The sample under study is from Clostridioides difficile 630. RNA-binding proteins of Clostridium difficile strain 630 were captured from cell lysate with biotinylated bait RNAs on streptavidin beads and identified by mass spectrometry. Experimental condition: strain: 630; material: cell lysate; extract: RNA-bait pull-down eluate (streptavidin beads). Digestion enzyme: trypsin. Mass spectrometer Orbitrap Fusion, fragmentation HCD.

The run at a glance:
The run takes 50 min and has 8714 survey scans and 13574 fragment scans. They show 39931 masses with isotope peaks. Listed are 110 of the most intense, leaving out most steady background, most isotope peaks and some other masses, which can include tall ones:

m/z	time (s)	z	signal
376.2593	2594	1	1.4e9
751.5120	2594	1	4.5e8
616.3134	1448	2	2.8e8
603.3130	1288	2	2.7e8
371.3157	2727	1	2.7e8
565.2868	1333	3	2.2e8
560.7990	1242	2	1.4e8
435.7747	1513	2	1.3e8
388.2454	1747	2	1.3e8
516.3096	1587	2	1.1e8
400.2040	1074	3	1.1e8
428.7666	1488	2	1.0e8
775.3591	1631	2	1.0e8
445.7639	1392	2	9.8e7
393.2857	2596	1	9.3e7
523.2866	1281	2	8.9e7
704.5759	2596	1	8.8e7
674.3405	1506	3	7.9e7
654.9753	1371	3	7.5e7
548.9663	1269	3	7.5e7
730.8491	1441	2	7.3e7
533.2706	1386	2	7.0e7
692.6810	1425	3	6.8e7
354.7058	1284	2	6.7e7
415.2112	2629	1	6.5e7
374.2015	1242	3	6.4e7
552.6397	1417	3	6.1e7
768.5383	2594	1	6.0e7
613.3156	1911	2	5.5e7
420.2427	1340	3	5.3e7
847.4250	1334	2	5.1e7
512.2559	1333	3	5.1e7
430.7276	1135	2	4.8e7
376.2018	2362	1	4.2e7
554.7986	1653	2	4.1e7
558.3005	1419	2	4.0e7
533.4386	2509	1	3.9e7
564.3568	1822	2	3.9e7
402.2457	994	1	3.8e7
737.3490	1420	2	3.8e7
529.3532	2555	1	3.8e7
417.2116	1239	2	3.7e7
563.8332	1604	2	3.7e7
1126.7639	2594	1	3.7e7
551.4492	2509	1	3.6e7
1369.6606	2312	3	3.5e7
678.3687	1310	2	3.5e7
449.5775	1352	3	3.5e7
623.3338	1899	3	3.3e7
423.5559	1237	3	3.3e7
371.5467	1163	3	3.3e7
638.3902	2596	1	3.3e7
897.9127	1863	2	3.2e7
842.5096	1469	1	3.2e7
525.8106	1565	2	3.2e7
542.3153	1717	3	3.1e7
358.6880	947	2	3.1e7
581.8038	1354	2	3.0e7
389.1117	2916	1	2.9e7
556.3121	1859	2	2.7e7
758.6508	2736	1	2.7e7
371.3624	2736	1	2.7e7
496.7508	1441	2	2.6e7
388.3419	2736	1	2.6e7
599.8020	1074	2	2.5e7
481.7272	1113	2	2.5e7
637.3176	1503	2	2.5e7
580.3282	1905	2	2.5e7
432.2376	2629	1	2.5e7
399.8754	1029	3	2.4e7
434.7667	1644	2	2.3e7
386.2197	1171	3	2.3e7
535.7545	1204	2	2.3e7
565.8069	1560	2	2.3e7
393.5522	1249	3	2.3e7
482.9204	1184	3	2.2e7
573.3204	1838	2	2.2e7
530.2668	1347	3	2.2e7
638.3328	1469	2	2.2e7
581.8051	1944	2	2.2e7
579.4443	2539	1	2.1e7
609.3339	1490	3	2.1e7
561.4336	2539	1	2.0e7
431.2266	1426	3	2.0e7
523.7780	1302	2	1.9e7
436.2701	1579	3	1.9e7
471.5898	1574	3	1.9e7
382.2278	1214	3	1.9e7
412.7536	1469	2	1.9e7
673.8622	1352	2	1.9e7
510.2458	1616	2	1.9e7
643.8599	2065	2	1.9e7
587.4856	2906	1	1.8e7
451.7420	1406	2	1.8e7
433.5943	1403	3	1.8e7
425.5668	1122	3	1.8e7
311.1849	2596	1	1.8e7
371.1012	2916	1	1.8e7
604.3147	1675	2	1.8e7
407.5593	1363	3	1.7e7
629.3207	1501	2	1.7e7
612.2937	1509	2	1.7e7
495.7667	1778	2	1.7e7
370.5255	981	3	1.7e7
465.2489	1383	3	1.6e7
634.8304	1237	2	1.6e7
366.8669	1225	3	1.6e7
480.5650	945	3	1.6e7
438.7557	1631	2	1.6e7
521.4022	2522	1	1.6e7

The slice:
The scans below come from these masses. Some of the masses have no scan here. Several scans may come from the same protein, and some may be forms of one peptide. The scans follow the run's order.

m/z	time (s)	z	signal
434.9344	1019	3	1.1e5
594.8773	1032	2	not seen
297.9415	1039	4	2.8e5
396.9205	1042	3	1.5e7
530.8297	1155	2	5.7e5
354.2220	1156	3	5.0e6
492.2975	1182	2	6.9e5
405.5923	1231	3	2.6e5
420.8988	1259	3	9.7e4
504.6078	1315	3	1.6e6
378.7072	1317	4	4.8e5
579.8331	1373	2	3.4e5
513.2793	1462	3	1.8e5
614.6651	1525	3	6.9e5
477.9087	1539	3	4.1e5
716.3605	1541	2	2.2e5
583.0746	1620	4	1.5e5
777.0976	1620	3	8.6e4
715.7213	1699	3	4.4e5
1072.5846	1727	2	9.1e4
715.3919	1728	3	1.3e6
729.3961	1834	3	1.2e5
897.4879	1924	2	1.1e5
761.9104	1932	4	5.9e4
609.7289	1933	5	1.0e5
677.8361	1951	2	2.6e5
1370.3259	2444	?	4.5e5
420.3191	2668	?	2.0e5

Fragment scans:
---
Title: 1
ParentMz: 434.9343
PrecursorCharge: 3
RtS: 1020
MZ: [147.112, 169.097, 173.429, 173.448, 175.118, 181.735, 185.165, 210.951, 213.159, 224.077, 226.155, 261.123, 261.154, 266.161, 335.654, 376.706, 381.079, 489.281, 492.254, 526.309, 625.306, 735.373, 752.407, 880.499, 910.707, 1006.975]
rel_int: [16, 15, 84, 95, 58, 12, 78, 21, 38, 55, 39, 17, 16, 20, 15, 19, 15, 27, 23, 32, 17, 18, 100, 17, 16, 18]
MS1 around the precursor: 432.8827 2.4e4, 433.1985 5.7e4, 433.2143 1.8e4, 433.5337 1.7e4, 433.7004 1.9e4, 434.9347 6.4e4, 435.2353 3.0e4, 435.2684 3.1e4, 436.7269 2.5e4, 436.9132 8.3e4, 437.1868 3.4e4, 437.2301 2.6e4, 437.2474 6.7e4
Peak assignments: {"147.112": "y(1) +K", "261.154": "y(2) +N", "526.309": "y(4) +HK", "752.407": "y(6) +PE", "376.706": "y(6)++", "880.499": "y(7) +K", "489.281": "y(8)++ +P", "213.159": "b(2) +VL", "735.373": "y(6)-NH3", "185.165": "a(2)", "226.155": "int. PK", "266.161": "int. HK", "492.254": "int. KPEH"}
Best match: VLLPKPEHKNK
Confidence: firm
Alternative assignments: none in contention
From: Polyribonucleotide nucleotidyltransferase (pnp, Q18BI4)

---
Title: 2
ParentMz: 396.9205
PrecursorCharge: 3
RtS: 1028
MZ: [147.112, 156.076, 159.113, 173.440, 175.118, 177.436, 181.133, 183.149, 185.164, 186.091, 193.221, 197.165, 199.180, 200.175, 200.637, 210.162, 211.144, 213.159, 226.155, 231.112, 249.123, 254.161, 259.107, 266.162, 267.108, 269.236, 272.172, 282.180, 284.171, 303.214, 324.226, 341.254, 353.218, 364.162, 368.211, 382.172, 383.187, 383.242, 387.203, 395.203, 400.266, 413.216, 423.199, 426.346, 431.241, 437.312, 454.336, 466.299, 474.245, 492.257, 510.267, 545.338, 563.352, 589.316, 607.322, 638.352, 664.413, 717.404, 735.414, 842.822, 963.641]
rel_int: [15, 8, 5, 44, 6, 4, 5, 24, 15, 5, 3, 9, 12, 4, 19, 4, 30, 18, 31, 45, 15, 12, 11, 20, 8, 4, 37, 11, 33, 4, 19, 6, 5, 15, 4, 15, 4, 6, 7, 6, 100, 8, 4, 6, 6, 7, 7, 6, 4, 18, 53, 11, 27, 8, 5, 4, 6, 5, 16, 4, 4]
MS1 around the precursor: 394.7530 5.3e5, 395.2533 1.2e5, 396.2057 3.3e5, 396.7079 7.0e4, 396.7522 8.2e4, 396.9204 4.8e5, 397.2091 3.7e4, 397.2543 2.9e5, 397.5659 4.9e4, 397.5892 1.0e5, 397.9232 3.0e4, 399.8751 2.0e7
Peak assignments: {"147.112": "y(1) +K", "284.171": "y(2) +H", "413.216": "y(3) +E", "510.267": "y(4) +P", "638.352": "y(5) +K", "735.414": "y(6) +P", "368.211": "y(6)++", "341.254": "b(3) +KVL", "454.336": "b(4) +L", "266.162": "y(2)-H2O", "395.203": "y(3)-H2O", "492.257": "y(4)-H2O", "717.404": "y(6)-H2O", "210.162": "b(2)-H2O", "211.144": "b(2)-NH3", "324.226": "b(3)-NH3", "437.312": "b(4)-NH3", "200.175": "a(2)", "426.346": "a(4)", "364.162": "int. PEH"}
Best match: KVLLPKPEHK
Confidence: firm
Alternative assignments: none in contention
From: Polyribonucleotide nucleotidyltransferase (pnp, Q18BI4)

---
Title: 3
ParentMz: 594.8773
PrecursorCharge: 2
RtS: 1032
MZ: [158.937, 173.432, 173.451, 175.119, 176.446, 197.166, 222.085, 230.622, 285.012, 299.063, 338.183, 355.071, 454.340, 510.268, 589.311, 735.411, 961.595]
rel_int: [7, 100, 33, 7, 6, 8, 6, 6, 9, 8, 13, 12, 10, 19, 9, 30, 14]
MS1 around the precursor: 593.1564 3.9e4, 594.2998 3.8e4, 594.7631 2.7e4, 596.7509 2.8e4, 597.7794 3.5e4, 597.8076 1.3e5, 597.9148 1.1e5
Same neutral mass as scan 2, at another charge and at about the same time. The peaks in common include scan 2's b(4), y(4) and y(6).
Peak assignments: {"510.268": "y(4)", "735.411": "y(6) +PK", "961.595": "y(8) +LL", "454.340": "b(4)", "589.311": "int. PKPEH"}
Best match: KVLLPKPEHK
Confidence: good
Alternative assignments: none in contention
From: Polyribonucleotide nucleotidyltransferase (pnp, Q18BI4)

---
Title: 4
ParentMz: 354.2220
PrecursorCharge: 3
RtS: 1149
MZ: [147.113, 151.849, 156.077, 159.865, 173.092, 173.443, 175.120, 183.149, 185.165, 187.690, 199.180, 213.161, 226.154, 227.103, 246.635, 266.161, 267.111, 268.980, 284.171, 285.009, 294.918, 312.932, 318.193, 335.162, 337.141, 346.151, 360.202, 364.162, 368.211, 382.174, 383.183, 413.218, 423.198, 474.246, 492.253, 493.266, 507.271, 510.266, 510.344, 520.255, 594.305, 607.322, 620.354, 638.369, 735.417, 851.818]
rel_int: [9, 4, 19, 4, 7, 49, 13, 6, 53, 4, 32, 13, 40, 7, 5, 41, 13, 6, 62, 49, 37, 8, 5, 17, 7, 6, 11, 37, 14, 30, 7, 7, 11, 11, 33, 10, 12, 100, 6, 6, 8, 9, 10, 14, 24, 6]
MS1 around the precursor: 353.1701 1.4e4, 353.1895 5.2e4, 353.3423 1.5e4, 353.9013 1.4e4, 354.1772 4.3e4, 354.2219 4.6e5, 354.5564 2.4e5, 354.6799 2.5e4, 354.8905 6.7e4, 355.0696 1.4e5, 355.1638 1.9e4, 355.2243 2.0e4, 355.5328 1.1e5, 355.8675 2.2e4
Compared with scan 2, this peptide measures about 128.10 Da lighter. Recurring here: scan 2's y(1), y(2), y(3), y(4), y(6) and y(6)++. Moved by the same mass: that scan's b(3) to 213.161 (b(2) here).
Peak assignments: {"147.113": "y(1) +K", "284.171": "y(2) +H", "413.218": "y(3) +E", "510.266": "y(4) +P", "638.369": "y(5) +K", "735.417": "y(6) +P", "368.211": "y(6)++", "213.161": "b(2) +VL", "266.161": "y(2)-H2O", "492.253": "y(4)-H2O", "246.635": "y(4)-H2O++", "620.354": "y(5)-H2O", "185.165": "a(2)", "346.151": "int. PEH-H2O", "364.162": "int. PEH"}
Best match: VLLPKPEHK
Confidence: firm
Alternative assignments: none in contention
From: Polyribonucleotide nucleotidyltransferase (pnp, Q18BI4)

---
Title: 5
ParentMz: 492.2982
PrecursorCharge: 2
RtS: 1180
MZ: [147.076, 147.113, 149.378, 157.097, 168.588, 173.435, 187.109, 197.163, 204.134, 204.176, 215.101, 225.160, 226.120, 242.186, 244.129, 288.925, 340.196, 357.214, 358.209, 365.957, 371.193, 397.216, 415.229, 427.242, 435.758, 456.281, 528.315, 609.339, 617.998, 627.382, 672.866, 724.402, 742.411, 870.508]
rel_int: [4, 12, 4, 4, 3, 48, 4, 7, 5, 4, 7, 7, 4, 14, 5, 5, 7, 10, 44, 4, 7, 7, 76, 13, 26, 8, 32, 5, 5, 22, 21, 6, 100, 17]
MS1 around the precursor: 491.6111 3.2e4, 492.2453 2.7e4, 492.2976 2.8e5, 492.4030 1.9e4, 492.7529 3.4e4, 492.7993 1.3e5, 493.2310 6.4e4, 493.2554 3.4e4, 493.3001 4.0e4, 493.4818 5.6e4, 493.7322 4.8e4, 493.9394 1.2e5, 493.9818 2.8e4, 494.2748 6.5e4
Peak assignments: {"147.113": "y(1) +K", "204.134": "y(2) +G", "358.209": "y(4) +PG", "415.229": "y(5) +G", "528.315": "y(6) +I", "627.382": "y(7) +V", "742.411": "y(8) +D", "870.508": "y(9) +K", "435.758": "y(9)++", "242.186": "b(2) +IK", "357.214": "b(3) +D", "456.281": "b(4) +V", "187.109": "y(2)-NH3", "244.129": "y(3)-NH3", "340.196": "y(4)-H2O", "724.402": "y(8)-H2O", "427.242": "y(9)-NH3++", "225.160": "b(2)-NH3", "215.101": "int. DV"}
Best match: IKDVIGPGGK
Confidence: firm
Alternative assignments: none in contention
From: Polyribonucleotide nucleotidyltransferase (pnp, Q18BI4)

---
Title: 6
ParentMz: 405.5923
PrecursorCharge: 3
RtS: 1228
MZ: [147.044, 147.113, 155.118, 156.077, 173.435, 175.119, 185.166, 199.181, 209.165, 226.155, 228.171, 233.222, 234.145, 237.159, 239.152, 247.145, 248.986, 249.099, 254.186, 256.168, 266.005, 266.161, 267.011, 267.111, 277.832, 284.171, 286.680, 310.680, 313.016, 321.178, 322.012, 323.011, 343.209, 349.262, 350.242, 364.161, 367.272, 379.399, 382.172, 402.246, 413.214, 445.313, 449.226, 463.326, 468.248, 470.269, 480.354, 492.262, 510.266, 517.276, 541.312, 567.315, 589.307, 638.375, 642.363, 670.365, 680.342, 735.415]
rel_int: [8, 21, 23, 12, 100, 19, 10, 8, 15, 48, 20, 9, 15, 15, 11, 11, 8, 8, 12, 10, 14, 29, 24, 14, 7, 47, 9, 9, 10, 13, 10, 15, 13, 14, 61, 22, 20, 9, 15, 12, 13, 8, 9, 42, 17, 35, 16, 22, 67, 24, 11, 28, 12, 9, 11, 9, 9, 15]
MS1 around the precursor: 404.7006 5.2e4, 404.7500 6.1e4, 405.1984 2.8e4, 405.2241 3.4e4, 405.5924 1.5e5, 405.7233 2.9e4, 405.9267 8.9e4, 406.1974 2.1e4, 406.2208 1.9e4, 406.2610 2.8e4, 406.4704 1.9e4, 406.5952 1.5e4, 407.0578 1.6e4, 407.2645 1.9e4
Against scan 3, this peptide measures about 26.02 Da heavier. Shared peaks include that scan's y(4) and y(6). Shifted by that mass: that scan's b(4) to 480.354.
Peak assignments: {"147.113": "y(1) +K", "284.171": "y(2) +H", "413.214": "y(3) +E", "510.266": "y(4) +P", "735.415": "y(6) +PK", "155.118": "b(1) +[+26.0157]-K", "254.186": "b(2) +V", "367.272": "b(3) +L", "480.354": "b(4) +L", "266.161": "y(2)-H2O", "492.262": "y(4)-H2O", "310.680": "y(5)-H2O++", "237.159": "b(2)-NH3", "349.262": "b(3)-H2O", "350.242": "b(3)-NH3", "463.326": "b(4)-NH3", "364.161": "int. PEH", "589.307": "int. PKPEH"}
Best match: [+26.0157]-KVLLPKPEHK
Confidence: good
Alternative assignments: none in contention
From: Polyribonucleotide nucleotidyltransferase (pnp, Q18BI4)

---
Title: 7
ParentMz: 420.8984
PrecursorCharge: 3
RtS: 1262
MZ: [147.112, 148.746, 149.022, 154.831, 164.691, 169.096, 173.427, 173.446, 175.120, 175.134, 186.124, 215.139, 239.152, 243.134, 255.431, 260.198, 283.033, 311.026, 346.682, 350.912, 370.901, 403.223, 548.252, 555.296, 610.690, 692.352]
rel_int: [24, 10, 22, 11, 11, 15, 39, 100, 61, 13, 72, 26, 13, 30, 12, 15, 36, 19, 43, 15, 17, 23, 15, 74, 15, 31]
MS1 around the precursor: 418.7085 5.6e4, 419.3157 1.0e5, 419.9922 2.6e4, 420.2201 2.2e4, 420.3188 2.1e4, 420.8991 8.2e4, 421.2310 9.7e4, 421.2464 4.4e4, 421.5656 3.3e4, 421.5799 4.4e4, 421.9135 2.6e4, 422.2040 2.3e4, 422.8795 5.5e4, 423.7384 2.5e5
Peak assignments: {"175.120": "y(1) +R", "555.296": "y(5)", "692.352": "y(6) +H", "346.682": "y(6)++", "403.223": "y(7)++ +L", "186.124": "a(2)"}
Best match: NVLELHGSVHR
Confidence: good
Alternative assignments: none in contention
From: NAD-dependent protein deacetylase (npdA, Q18BG4)

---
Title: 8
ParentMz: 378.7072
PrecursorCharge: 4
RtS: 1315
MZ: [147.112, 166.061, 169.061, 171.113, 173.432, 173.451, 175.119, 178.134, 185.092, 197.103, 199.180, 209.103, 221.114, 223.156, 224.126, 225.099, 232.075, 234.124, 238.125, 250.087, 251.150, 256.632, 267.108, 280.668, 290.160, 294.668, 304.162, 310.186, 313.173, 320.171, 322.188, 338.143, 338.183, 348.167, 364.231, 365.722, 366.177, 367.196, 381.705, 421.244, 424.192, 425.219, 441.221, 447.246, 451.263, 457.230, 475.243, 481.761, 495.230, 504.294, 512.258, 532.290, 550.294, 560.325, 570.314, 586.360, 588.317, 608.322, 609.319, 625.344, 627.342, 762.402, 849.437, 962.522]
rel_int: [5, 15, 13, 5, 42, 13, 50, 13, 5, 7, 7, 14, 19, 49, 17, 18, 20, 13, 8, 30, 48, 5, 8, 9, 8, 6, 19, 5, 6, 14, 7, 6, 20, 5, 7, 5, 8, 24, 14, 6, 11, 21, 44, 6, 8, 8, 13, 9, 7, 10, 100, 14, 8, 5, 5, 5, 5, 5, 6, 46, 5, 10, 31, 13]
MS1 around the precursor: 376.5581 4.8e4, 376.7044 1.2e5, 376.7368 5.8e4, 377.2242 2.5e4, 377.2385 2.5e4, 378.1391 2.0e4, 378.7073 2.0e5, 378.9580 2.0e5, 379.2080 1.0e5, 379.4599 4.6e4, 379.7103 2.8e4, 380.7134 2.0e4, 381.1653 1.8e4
Peak assignments: {"175.119": "y(1) +R", "304.162": "y(2) +E", "441.221": "y(3) +H", "221.114": "y(3)++", "512.258": "y(4) +A", "256.632": "y(4)++", "625.344": "y(5) +I", "313.173": "y(5)++", "762.402": "y(6) +H", "381.705": "y(6)++", "849.437": "y(7) +S", "425.219": "y(7)++", "962.522": "y(8) +I", "481.761": "y(8)++", "367.196": "y(9)+++ +H", "550.294": "b(5)", "424.192": "y(3)-NH3", "495.230": "y(4)-NH3", "608.322": "y(5)-NH3", "169.061": "b(2)-H2O", "532.290": "b(5)-H2O", "171.113": "int. GL", "197.103": "int. SH-CO", "209.103": "int. AH", "223.156": "int. LH-CO", "225.099": "int. SH", "251.150": "int. LH", "267.108": "int. HE", "320.171": "int. HIS-H2O", "322.188": "int. HIA", "338.183": "int. HIS", "364.231": "int. LLH", "475.243": "int. HISH"}
Best match: EGLLHISHIAHER
Confidence: firm
Alternative assignments: none in contention
From: Polyribonucleotide nucleotidyltransferase (pnp, Q18BI4)

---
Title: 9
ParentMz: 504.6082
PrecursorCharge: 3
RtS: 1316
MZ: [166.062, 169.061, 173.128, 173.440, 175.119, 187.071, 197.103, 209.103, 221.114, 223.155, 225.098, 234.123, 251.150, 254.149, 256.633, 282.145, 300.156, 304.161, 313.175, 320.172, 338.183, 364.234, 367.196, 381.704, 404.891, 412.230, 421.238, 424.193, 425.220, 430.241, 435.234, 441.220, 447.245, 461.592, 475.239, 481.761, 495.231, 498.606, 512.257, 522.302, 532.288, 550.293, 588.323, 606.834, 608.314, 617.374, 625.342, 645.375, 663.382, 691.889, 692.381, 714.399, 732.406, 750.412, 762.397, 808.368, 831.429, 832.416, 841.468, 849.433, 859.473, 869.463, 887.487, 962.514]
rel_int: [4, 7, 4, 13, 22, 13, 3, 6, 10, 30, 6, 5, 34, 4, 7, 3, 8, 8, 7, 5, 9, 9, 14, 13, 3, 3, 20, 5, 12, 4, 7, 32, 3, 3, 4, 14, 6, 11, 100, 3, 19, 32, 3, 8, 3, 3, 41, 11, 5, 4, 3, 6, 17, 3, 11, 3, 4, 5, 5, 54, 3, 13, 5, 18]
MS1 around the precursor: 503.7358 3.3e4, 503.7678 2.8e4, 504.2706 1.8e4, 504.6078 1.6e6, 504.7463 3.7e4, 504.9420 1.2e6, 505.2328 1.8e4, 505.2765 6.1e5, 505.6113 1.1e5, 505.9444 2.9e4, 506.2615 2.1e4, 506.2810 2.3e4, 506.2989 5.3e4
The same neutral mass as scan 8, at another charge and at about the same time. Shared peaks include that scan's y(5), y(5)++, y(6), y(6)++, y(7), y(7)++, y(8) and y(8)++.
Peak assignments: {"175.119": "y(1) +R", "304.161": "y(2) +E", "441.220": "y(3) +H", "221.114": "y(3)++", "512.257": "y(4) +A", "256.633": "y(4)++", "625.342": "y(5) +I", "313.175": "y(5)++", "762.397": "y(6) +H", "381.704": "y(6)++", "849.433": "y(7) +S", "425.220": "y(7)++", "962.514": "y(8) +I", "481.761": "y(8)++", "606.834": "y(10)++ +LH", "404.891": "y(10)+++", "691.889": "y(12)++ +GL", "461.592": "y(12)+++", "187.071": "b(2) +EG", "300.156": "b(3) +L", "550.293": "b(5) +LH", "663.382": "b(6) +I", "750.412": "b(7) +S", "424.193": "y(3)-NH3", "495.231": "y(4)-NH3", "608.314": "y(5)-NH3", "831.429": "y(7)-H2O", "169.061": "b(2)-H2O", "282.145": "b(3)-H2O", "532.288": "b(5)-H2O", "645.375": "b(6)-H2O", "732.406": "b(7)-H2O", "869.463": "b(8)-H2O", "435.234": "b(8)-H2O++", "522.302": "a(5)", "498.606": "prec-H2O+++", "197.103": "int. SH-CO", "209.103": "int. AH", "223.155": "int. LH-CO", "225.098": "int. SH", "251.150": "int. LH", "320.172": "int. HIS-H2O", "338.183": "int. HIS", "364.234": "int. LLH", "475.239": "int. HISH"}
Best match: EGLLHISHIAHER
Confidence: firm
Alternative assignments: none in contention
From: Polyribonucleotide nucleotidyltransferase (pnp, Q18BI4)

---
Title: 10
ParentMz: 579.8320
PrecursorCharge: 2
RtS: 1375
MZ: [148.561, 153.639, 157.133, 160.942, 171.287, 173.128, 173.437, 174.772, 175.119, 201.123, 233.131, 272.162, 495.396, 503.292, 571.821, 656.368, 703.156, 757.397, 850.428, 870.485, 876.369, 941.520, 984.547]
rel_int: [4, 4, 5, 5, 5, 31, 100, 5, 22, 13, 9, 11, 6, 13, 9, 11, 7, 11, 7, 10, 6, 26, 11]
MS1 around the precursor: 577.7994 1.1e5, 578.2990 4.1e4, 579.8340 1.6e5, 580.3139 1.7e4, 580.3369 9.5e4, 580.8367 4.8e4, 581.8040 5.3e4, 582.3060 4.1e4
Peak assignments: {"175.119": "y(1) +R", "503.292": "y(4) +TLN", "201.123": "b(2) +SI", "272.162": "b(3) +A", "656.368": "b(6) +IRD", "984.547": "b(9) +TLN", "757.397": "y(6)-NH3", "870.485": "y(7)-NH3", "941.520": "y(8)-NH3", "173.128": "a(2)"}
Best match: SIAIRDTLNR
Confidence: fair
Alternative assignments: none in contention
From: GTP pyrophosphokinase (CD630_03450, Q18D82), if the peptide is right

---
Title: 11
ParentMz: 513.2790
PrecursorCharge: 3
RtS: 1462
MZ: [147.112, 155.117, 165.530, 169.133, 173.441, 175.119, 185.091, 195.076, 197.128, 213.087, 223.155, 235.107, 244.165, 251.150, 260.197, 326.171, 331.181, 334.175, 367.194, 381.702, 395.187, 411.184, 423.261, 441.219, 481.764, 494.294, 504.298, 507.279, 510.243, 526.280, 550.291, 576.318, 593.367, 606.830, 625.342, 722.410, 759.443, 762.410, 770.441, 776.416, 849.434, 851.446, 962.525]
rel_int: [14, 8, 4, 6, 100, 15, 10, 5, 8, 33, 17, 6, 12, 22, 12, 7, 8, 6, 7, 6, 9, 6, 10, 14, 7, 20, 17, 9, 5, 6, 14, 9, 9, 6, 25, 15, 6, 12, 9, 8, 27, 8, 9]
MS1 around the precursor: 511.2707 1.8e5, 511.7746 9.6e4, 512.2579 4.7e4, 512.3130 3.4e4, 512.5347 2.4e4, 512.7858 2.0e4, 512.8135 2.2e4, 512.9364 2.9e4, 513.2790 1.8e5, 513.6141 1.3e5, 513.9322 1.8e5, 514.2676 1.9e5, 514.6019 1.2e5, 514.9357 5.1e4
Relative to scan 9, the neutral mass is about 26.01 Da heavier. Shared peaks include that scan's y(3), y(5), y(6), y(6)++, y(7), y(8), y(8)++ and y(10)++. Shifted by that mass: scan 9's b(2) to 213.087, b(3) to 326.171, b(5) to 576.318, b(7) to 776.416.
Peak assignments: {"175.119": "y(1) +R", "441.219": "y(3) +HE", "625.342": "y(5) +IA", "762.410": "y(6) +H", "381.702": "y(6)++", "849.434": "y(7) +S", "962.525": "y(8) +I", "481.764": "y(8)++", "550.291": "y(9)++ +H", "606.830": "y(10)++ +L", "213.087": "b(2) +[+26.0157]-EG", "326.171": "b(3) +L", "576.318": "b(5) +LH", "776.416": "b(7) +IS", "195.076": "b(2)-H2O", "185.091": "a(2)", "507.279": "prec-H2O+++"}
Best match: [+26.0157]-EGLLHISHIAHER
Confidence: good
Alternative assignments: none in contention
From: Polyribonucleotide nucleotidyltransferase (pnp, Q18BI4)

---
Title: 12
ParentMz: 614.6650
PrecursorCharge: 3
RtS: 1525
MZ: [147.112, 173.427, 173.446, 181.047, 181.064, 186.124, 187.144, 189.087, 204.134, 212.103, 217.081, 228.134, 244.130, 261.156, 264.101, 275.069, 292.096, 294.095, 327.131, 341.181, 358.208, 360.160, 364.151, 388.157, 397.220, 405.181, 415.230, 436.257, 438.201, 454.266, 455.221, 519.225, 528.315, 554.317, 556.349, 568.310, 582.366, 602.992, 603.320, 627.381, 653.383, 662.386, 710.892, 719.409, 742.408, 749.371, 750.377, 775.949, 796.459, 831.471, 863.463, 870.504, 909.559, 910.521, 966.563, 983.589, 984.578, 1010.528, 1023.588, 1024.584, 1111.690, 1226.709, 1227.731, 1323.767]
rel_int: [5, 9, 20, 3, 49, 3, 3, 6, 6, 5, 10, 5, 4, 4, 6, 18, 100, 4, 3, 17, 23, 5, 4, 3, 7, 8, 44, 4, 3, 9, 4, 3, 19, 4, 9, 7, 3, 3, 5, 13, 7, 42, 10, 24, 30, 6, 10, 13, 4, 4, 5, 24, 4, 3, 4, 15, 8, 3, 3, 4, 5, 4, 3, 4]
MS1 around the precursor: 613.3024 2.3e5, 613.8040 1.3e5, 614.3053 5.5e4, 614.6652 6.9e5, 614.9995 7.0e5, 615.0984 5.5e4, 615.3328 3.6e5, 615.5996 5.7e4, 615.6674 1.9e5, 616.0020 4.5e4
Compared with scan 5, the neutral mass is about 858.39 Da heavier. Recurring here: scan 5's y(1), y(2), y(4), y(5), y(6), y(7), y(8) and y(9).
Peak assignments: {"147.112": "y(1) +K", "204.134": "y(2) +G", "261.156": "y(3) +G", "358.208": "y(4) +P", "415.230": "y(5) +G", "528.315": "y(6) +I", "627.381": "y(7) +V", "742.408": "y(8) +D", "870.504": "y(9) +K", "983.589": "y(10) +I", "1111.690": "y(11) +K", "556.349": "y(11)++", "1226.709": "y(12) +D", "1323.767": "y(13) +P", "662.386": "y(13)++", "719.409": "y(14)++ +N", "775.949": "y(15)++ +I", "292.096": "b(2) +M[+31.9898]Q", "405.181": "b(3) +I", "519.225": "b(4) +N", "186.124": "y(2)-H2O", "244.130": "y(3)-NH3", "341.181": "y(4)-NH3", "966.563": "y(10)-NH3", "653.383": "y(13)-H2O++", "710.892": "y(14)-NH3++", "831.471": "y(16)-NH3++", "275.069": "b(2)-NH3", "388.157": "b(3)-NH3", "264.101": "a(2)", "212.103": "int. NP", "228.134": "int. IN", "327.131": "int. NPD", "454.266": "int. PDKI", "582.366": "int. PDKIK"}
Best match: M[+31.9898]QINPDKIKDVIGPGGK
Confidence: good
Alternative assignments: none in contention
From: Polyribonucleotide nucleotidyltransferase (pnp, Q18BI4)

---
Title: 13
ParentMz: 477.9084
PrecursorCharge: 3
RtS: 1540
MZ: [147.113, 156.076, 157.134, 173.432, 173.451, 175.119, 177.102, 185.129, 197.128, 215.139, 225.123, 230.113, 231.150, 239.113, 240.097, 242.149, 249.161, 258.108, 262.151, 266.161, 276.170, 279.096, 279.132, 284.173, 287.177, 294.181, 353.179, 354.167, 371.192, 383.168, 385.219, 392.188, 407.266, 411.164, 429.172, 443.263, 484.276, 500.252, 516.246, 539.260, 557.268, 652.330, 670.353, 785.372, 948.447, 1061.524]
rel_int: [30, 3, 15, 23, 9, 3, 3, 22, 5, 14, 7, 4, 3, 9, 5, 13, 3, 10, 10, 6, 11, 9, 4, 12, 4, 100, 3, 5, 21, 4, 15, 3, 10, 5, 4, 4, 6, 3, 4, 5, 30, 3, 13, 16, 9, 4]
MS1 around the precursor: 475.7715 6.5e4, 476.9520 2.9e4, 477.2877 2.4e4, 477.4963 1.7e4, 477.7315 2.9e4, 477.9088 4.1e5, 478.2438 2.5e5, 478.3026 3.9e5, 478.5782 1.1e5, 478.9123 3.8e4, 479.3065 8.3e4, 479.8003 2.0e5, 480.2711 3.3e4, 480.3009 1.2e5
Peak assignments: {"147.113": "y(1) +K", "284.173": "y(2) +H", "385.219": "y(3) +T", "500.252": "y(4) +D", "557.268": "y(5) +G", "670.353": "y(6) +L", "785.372": "y(7) +D", "948.447": "y(8) +Y", "1061.524": "y(9) +L", "242.149": "b(2) +IQ", "371.192": "b(3) +E", "484.276": "b(4) +L", "266.161": "y(2)-H2O", "539.260": "y(5)-H2O", "225.123": "b(2)-NH3", "353.179": "b(3)-H2O", "354.167": "b(3)-NH3", "411.164": "int. GDTH"}
Best match: IQELYDLGDTHK
Confidence: firm
Alternative assignments: none in contention
From: GTP pyrophosphokinase (CD630_03450, Q18D82)

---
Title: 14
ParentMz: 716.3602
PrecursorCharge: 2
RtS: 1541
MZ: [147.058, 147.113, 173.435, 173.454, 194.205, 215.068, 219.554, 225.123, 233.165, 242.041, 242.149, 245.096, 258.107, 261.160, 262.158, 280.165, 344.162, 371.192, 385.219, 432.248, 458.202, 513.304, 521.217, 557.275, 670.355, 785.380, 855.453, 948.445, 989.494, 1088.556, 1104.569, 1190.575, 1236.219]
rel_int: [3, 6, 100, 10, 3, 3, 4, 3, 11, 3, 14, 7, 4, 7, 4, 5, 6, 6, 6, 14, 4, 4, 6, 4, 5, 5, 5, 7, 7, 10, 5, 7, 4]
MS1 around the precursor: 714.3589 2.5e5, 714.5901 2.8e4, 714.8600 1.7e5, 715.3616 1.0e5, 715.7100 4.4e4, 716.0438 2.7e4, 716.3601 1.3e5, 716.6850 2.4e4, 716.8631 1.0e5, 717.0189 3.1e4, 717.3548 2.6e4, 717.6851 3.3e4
Same neutral mass as scan 13, at another charge and at about the same time. Recurring here: that scan's b(2), b(3), y(1), y(3), y(5), y(6), y(7) and y(8).
Peak assignments: {"147.113": "y(1) +K", "385.219": "y(3) +TH", "557.275": "y(5) +GD", "670.355": "y(6) +L", "785.380": "y(7) +D", "948.445": "y(8) +Y", "1190.575": "y(10) +EL", "242.149": "b(2) +IQ", "371.192": "b(3) +E", "225.123": "b(2)-NH3"}
Best match: IQELYDLGDTHK
Confidence: firm
Alternative assignments: none in contention
From: GTP pyrophosphokinase (CD630_03450, Q18D82)

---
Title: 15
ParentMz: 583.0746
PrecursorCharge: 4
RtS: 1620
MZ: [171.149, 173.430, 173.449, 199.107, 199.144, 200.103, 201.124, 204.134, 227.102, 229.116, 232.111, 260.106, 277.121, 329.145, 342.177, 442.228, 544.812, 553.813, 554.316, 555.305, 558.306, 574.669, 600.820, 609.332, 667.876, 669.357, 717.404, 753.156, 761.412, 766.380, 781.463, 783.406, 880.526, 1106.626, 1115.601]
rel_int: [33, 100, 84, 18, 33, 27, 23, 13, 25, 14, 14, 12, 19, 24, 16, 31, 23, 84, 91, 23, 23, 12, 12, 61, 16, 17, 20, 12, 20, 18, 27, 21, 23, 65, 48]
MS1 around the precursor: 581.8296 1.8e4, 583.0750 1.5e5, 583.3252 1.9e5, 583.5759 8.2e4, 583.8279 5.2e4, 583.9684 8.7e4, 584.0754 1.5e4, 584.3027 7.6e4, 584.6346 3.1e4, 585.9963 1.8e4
Peak assignments: {"204.134": "y(2) +GK", "781.463": "y(7)", "880.526": "y(8) +V", "1106.626": "y(10) +PE", "553.813": "y(10)++", "667.876": "y(12)++ +VE", "717.404": "y(13)++ +V", "554.316": "y(15)+++ +NI", "200.103": "b(2) +AQ", "329.145": "b(3) +E", "442.228": "b(4) +L", "555.305": "b(5) +I", "669.357": "b(6) +N", "783.406": "b(7) +N", "544.812": "y(10)-H2O++", "609.332": "y(11)-H2O++", "766.380": "b(7)-NH3", "171.149": "int. VV-CO", "199.107": "int. EP-CO", "199.144": "int. VV", "201.124": "int. VE-CO", "227.102": "int. EP", "229.116": "int. VE", "342.177": "int. INN"}
Best match: AQELINNIVVEPEVGKTYKGK
Confidence: firm
Alternative assignments: none in contention
From: Polyribonucleotide nucleotidyltransferase (pnp, Q18BI4)

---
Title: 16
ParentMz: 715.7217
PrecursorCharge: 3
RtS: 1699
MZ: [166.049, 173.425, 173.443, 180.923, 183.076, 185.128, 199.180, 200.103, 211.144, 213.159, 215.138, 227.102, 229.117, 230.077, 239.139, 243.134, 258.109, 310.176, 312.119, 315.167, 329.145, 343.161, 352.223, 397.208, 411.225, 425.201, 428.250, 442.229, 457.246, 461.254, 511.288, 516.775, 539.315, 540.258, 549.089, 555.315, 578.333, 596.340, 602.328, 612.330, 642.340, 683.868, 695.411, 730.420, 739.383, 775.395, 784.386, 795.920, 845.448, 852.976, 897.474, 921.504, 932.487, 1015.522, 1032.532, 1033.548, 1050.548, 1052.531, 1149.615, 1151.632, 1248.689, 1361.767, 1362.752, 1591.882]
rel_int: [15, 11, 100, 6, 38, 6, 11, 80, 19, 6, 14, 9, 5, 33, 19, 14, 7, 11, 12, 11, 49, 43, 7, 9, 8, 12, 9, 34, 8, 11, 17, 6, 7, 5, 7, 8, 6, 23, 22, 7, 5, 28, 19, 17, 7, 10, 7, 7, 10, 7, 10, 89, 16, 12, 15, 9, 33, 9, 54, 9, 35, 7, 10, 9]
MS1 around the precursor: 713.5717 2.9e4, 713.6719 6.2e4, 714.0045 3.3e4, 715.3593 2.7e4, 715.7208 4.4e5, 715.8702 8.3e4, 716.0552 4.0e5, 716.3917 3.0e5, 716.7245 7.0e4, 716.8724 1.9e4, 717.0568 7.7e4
Relative to scan 15, the neutral mass is about 184.13 Da lighter. The peaks in common include that scan's b(2), b(3), b(4) and b(5).
Peak assignments: {"310.176": "y(2) +YK", "411.225": "y(3) +T", "539.315": "y(4) +K", "596.340": "y(5) +G", "695.411": "y(6) +V", "921.504": "y(8) +PE", "461.254": "y(8)++", "1050.548": "y(9) +E", "1149.615": "y(10) +V", "1248.689": "y(11) +V", "1361.767": "y(12) +I", "795.920": "y(14)++ +NN[+0.9840]", "200.103": "b(2) +AQ", "329.145": "b(3) +E", "442.229": "b(4) +L", "555.315": "b(5) +I", "784.386": "b(7) +NN[+0.9840]", "897.474": "b(8) +I", "578.333": "y(5)-H2O", "1032.532": "y(9)-H2O", "516.775": "y(9)-H2O++", "183.076": "b(2)-NH3", "312.119": "b(3)-NH3", "425.201": "b(4)-NH3", "213.159": "int. IV", "215.138": "int. EL-CO", "227.102": "int. EP", "229.117": "int. N[+0.9840]I", "230.077": "int. NN[+0.9840]", "243.134": "int. EL", "258.109": "int. QE", "343.161": "int. INN[+0.9840]", "511.288": "int. PEVGK"}
Best match: AQELINN[+0.9840]IVVEPEVGKTYK
Confidence: tentative
Alternative assignments: AQELIN[+0.9840]NIVVEPEVGKTYK - tentative
The fragments leave the site open.
From: Polyribonucleotide nucleotidyltransferase (pnp, Q18BI4)

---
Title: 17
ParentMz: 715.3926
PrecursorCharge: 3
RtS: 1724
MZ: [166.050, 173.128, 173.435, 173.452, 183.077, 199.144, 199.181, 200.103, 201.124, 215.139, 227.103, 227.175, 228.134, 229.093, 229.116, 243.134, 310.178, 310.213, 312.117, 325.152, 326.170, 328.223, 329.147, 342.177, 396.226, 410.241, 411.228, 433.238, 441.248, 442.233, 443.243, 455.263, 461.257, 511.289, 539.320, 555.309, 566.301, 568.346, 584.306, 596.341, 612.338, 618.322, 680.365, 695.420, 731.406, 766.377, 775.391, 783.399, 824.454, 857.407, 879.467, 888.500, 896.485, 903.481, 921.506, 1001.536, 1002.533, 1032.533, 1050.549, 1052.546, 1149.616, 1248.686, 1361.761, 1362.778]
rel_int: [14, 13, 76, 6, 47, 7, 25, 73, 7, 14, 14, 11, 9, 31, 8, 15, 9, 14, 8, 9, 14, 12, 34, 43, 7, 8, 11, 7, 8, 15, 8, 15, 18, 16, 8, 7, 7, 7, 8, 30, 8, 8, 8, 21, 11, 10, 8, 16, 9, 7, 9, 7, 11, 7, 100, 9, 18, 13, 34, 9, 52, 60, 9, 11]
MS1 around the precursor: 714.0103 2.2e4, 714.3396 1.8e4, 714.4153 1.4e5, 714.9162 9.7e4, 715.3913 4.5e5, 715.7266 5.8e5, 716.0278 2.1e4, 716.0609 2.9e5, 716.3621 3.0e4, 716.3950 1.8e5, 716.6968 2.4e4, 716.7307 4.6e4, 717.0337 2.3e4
Relative to scan 15, the neutral mass is about 185.11 Da lighter. Recurring here: that scan's b(2), b(3), b(4), b(5) and b(7). Shifted by that mass, divided by the ion's charge: scan 15's y(7) to 596.341 (y(5) here), y(10) to 921.506 (y(8) here), y(10)++ to 461.257 (y(8)++ here).
Peak assignments: {"310.178": "y(2) +YK", "411.228": "y(3) +T", "539.320": "y(4) +K", "596.341": "y(5) +G", "824.454": "y(7) +EV", "921.506": "y(8) +P", "461.257": "y(8)++", "1050.549": "y(9) +E", "1149.616": "y(10) +V", "1248.686": "y(11) +V", "1361.761": "y(12) +I", "200.103": "b(2) +AQ", "329.147": "b(3) +E", "442.233": "b(4) +L", "555.309": "b(5) +I", "783.399": "b(7) +NN", "896.485": "b(8) +I", "1032.533": "y(9)-H2O", "566.301": "y(10)-H2O++", "183.077": "b(2)-NH3", "312.117": "b(3)-NH3", "766.377": "b(7)-NH3", "879.467": "b(8)-NH3", "199.144": "int. VV", "215.139": "int. EL-CO", "227.103": "int. EP", "228.134": "int. IN", "229.093": "int. NN", "243.134": "int. EL", "326.170": "int. VEP", "342.177": "int. INN", "441.248": "int. NNIV", "455.263": "int. LINN", "511.289": "int. PEVGK", "612.338": "int. PEVGKT"}
Best match: AQELINNIVVEPEVGKTYK
Confidence: firm
Alternative assignments: none in contention
From: Polyribonucleotide nucleotidyltransferase (pnp, Q18BI4)
Likely co-fragmented peptide: IITVNGVINASQAK (2+, m/z 714.42): b(2) 227.175, b(3) 328.223, y(6) 618.322, y(7) 731.406, y(10) 1001.536

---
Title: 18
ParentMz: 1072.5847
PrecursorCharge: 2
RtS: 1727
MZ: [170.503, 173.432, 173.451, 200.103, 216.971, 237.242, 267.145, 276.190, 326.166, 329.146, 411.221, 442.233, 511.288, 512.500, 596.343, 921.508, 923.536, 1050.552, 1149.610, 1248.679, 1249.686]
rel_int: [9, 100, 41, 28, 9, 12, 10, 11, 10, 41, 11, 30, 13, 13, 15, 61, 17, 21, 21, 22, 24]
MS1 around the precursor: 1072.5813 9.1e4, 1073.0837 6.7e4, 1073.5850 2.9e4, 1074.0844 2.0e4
Same neutral mass as scan 17, at another charge and at about the same time. The peaks in common include that scan's b(3), b(4), y(3), y(5), y(8), y(9), y(10) and y(11).
Peak assignments: {"411.221": "y(3) +TYK", "596.343": "y(5) +GK", "921.508": "y(8) +PEV", "1050.552": "y(9) +E", "1149.610": "y(10) +V", "1248.679": "y(11) +V", "200.103": "b(2) +AQ", "329.146": "b(3) +E", "442.233": "b(4) +L", "511.288": "int. PEVGK", "1249.686": "y(11) isotope"}
Best match: AQELINNIVVEPEVGKTYK
Confidence: firm
Alternative assignments: none in contention
From: Polyribonucleotide nucleotidyltransferase (pnp, Q18BI4)

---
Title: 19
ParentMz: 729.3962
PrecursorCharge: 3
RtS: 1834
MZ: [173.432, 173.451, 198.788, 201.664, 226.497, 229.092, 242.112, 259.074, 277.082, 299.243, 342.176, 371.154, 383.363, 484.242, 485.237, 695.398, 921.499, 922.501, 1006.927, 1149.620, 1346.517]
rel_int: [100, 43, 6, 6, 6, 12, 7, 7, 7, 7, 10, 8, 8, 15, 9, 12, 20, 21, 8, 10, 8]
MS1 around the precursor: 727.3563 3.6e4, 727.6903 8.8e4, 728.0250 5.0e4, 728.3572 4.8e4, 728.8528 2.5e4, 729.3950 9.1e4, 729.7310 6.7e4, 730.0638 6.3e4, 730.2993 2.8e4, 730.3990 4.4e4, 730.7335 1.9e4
Peak assignments: {"695.398": "y(6)", "921.499": "y(8) +PE", "1149.620": "y(10) +VE", "242.112": "b(2) +[+42.0106]-AQ", "371.154": "b(3) +E", "484.242": "b(4) +L", "342.176": "int. INN", "922.501": "y(8) isotope"}
Best match: [+42.0106]-AQELINNIVVEPEVGKTYK
Confidence: tentative
Alternative assignments: none in contention
From: Polyribonucleotide nucleotidyltransferase (pnp, Q18BI4), if the peptide is right

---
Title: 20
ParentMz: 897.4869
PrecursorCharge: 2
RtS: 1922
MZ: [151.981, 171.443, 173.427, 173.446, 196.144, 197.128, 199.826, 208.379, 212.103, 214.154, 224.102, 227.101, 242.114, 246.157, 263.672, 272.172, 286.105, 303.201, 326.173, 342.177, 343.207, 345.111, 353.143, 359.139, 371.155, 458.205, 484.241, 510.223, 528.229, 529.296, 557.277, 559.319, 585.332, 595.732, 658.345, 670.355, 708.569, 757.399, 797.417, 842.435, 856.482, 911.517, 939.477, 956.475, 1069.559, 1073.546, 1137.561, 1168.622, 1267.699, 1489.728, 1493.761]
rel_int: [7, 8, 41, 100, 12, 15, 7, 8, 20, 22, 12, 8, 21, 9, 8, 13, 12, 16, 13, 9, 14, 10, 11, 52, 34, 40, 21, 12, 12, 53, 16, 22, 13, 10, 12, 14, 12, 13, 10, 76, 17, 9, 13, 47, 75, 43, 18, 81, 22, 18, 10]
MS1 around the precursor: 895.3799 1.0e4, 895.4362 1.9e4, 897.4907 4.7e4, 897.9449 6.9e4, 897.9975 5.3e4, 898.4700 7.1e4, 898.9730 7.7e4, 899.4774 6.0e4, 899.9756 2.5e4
Peak assignments: {"303.201": "y(3) +VGK", "529.296": "y(5) +PE", "658.345": "y(6) +E", "757.399": "y(7) +V", "856.482": "y(8) +V", "242.114": "b(2) +[+42.0106]-AQ", "371.155": "b(3) +E", "484.241": "b(4) +L", "224.102": "b(2)-H2O", "353.143": "b(3)-H2O"}
Best match: [+42.0106]-AQELINNIVVEPEVGK
Confidence: good
Alternative assignments: none in contention
From: Polyribonucleotide nucleotidyltransferase (pnp, Q18BI4)

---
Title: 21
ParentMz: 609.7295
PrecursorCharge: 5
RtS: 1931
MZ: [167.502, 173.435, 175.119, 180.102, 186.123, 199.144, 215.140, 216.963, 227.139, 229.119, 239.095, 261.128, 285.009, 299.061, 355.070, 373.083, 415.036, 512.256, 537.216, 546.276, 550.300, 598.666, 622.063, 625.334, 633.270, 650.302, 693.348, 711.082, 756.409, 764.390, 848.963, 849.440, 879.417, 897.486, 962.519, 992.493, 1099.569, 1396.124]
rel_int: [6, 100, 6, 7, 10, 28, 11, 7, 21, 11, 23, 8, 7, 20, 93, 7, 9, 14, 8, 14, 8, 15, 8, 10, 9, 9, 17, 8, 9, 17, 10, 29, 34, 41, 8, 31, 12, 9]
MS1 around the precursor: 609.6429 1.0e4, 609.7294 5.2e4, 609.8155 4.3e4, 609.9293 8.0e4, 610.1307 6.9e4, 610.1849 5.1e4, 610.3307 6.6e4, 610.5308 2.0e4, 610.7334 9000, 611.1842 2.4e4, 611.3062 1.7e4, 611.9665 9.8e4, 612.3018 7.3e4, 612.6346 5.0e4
Against scan 9, this peptide measures about 1532.81 Da heavier. The peaks in common include that scan's y(1), y(4), y(5), y(7) and y(8).
Peak assignments: {"175.119": "y(1) +R", "512.256": "y(4) +AHE", "625.334": "y(5) +I", "849.440": "y(7) +SH", "962.519": "y(8) +I", "1099.569": "y(9) +H", "550.300": "y(9)++", "756.409": "y(13)++", "848.963": "y(15)++ +GK", "897.486": "y(16)++ +P", "598.666": "y(16)+++", "261.128": "b(2) +IM[+15.9949]", "650.302": "b(6)", "633.270": "b(6)-NH3", "879.417": "b(8)-NH3"}
Best match: IM[+15.9949]NFGAFVEILPGKEGLLHISHIAHER
Confidence: good
Alternative assignments: none in contention
From: Polyribonucleotide nucleotidyltransferase (pnp, Q18BI4)

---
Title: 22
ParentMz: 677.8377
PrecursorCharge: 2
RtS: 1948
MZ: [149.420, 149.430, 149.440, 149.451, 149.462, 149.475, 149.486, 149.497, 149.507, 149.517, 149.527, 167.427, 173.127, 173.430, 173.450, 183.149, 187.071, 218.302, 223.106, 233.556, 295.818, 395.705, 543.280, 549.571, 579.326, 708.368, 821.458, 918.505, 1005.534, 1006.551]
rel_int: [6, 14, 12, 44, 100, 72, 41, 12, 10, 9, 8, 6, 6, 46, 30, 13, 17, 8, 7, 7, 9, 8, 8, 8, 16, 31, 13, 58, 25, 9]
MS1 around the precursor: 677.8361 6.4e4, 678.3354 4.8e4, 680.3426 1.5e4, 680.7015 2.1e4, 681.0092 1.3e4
Peak assignments: {"579.326": "y(5)", "708.368": "y(6) +E", "821.458": "y(7) +I", "918.505": "y(8) +P", "1005.534": "y(9) +S", "187.071": "b(2) +GE"}
Best match: GEYSPIEFVTGR
Confidence: firm
Alternative assignments: none in contention
From: GTP pyrophosphokinase (CD630_03450, Q18D82)

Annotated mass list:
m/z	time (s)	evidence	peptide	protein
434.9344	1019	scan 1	VLLPKPEHKNK	pnp
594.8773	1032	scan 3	KVLLPKPEHK	pnp
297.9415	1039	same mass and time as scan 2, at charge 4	KVLLPKPEHK	pnp
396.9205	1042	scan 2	KVLLPKPEHK	pnp
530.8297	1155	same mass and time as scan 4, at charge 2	VLLPKPEHK	pnp
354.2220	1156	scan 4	VLLPKPEHK	pnp
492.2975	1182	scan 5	IKDVIGPGGK	pnp
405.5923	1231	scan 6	[+26.0157]-KVLLPKPEHK	pnp
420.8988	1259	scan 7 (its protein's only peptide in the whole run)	NVLELHGSVHR	npdA (rests on one peptide)
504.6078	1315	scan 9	EGLLHISHIAHER	pnp
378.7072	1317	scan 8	EGLLHISHIAHER	pnp
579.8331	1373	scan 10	SIAIRDTLNR (uncertain)	GTP pyrophosphokinase (Q18D82), if the peptide is right
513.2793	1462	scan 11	[+26.0157]-EGLLHISHIAHER	pnp
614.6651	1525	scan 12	M[+31.9898]QINPDKIKDVIGPGGK	pnp
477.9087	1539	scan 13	IQELYDLGDTHK	GTP pyrophosphokinase (Q18D82)
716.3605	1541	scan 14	IQELYDLGDTHK	GTP pyrophosphokinase (Q18D82)
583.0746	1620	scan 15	AQELINNIVVEPEVGKTYKGK	pnp
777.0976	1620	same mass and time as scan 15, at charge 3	AQELINNIVVEPEVGKTYKGK	pnp
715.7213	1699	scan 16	AQELINN[+0.9840]IVVEPEVGKTYK (site uncertain)	pnp
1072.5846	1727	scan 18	AQELINNIVVEPEVGKTYK	pnp
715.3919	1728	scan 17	AQELINNIVVEPEVGKTYK	pnp
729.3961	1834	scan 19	[+42.0106]-AQELINNIVVEPEVGKTYK (only a guess)	pnp, if the peptide is right
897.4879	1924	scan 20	[+42.0106]-AQELINNIVVEPEVGK	pnp
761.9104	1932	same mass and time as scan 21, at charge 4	IM[+15.9949]NFGAFVEILPGKEGLLHISHIAHER	pnp
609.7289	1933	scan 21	IM[+15.9949]NFGAFVEILPGKEGLLHISHIAHER	pnp
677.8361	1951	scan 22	GEYSPIEFVTGR	GTP pyrophosphokinase (Q18D82)
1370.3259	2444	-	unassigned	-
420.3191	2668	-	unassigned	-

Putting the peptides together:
- Scans 1, 2, 3, 4, 5, 6, 8, 9, 11, 12, 15, 16, 17, 18, 20 and 21: 10 peptides of Polyribonucleotide nucleotidyltransferase (pnp, Q18BI4). These scans cover residues 560-576, 610-630, 634-660 and 692-703 of its 703 residues. Scan 19 may belong here too.
- Scans 13, 14 and 22: 2 peptides of GTP pyrophosphokinase (CD630_03450, Q18D82). These scans cover residues 35-46 and 214-225 of its 270 residues. Scan 10 may belong here too.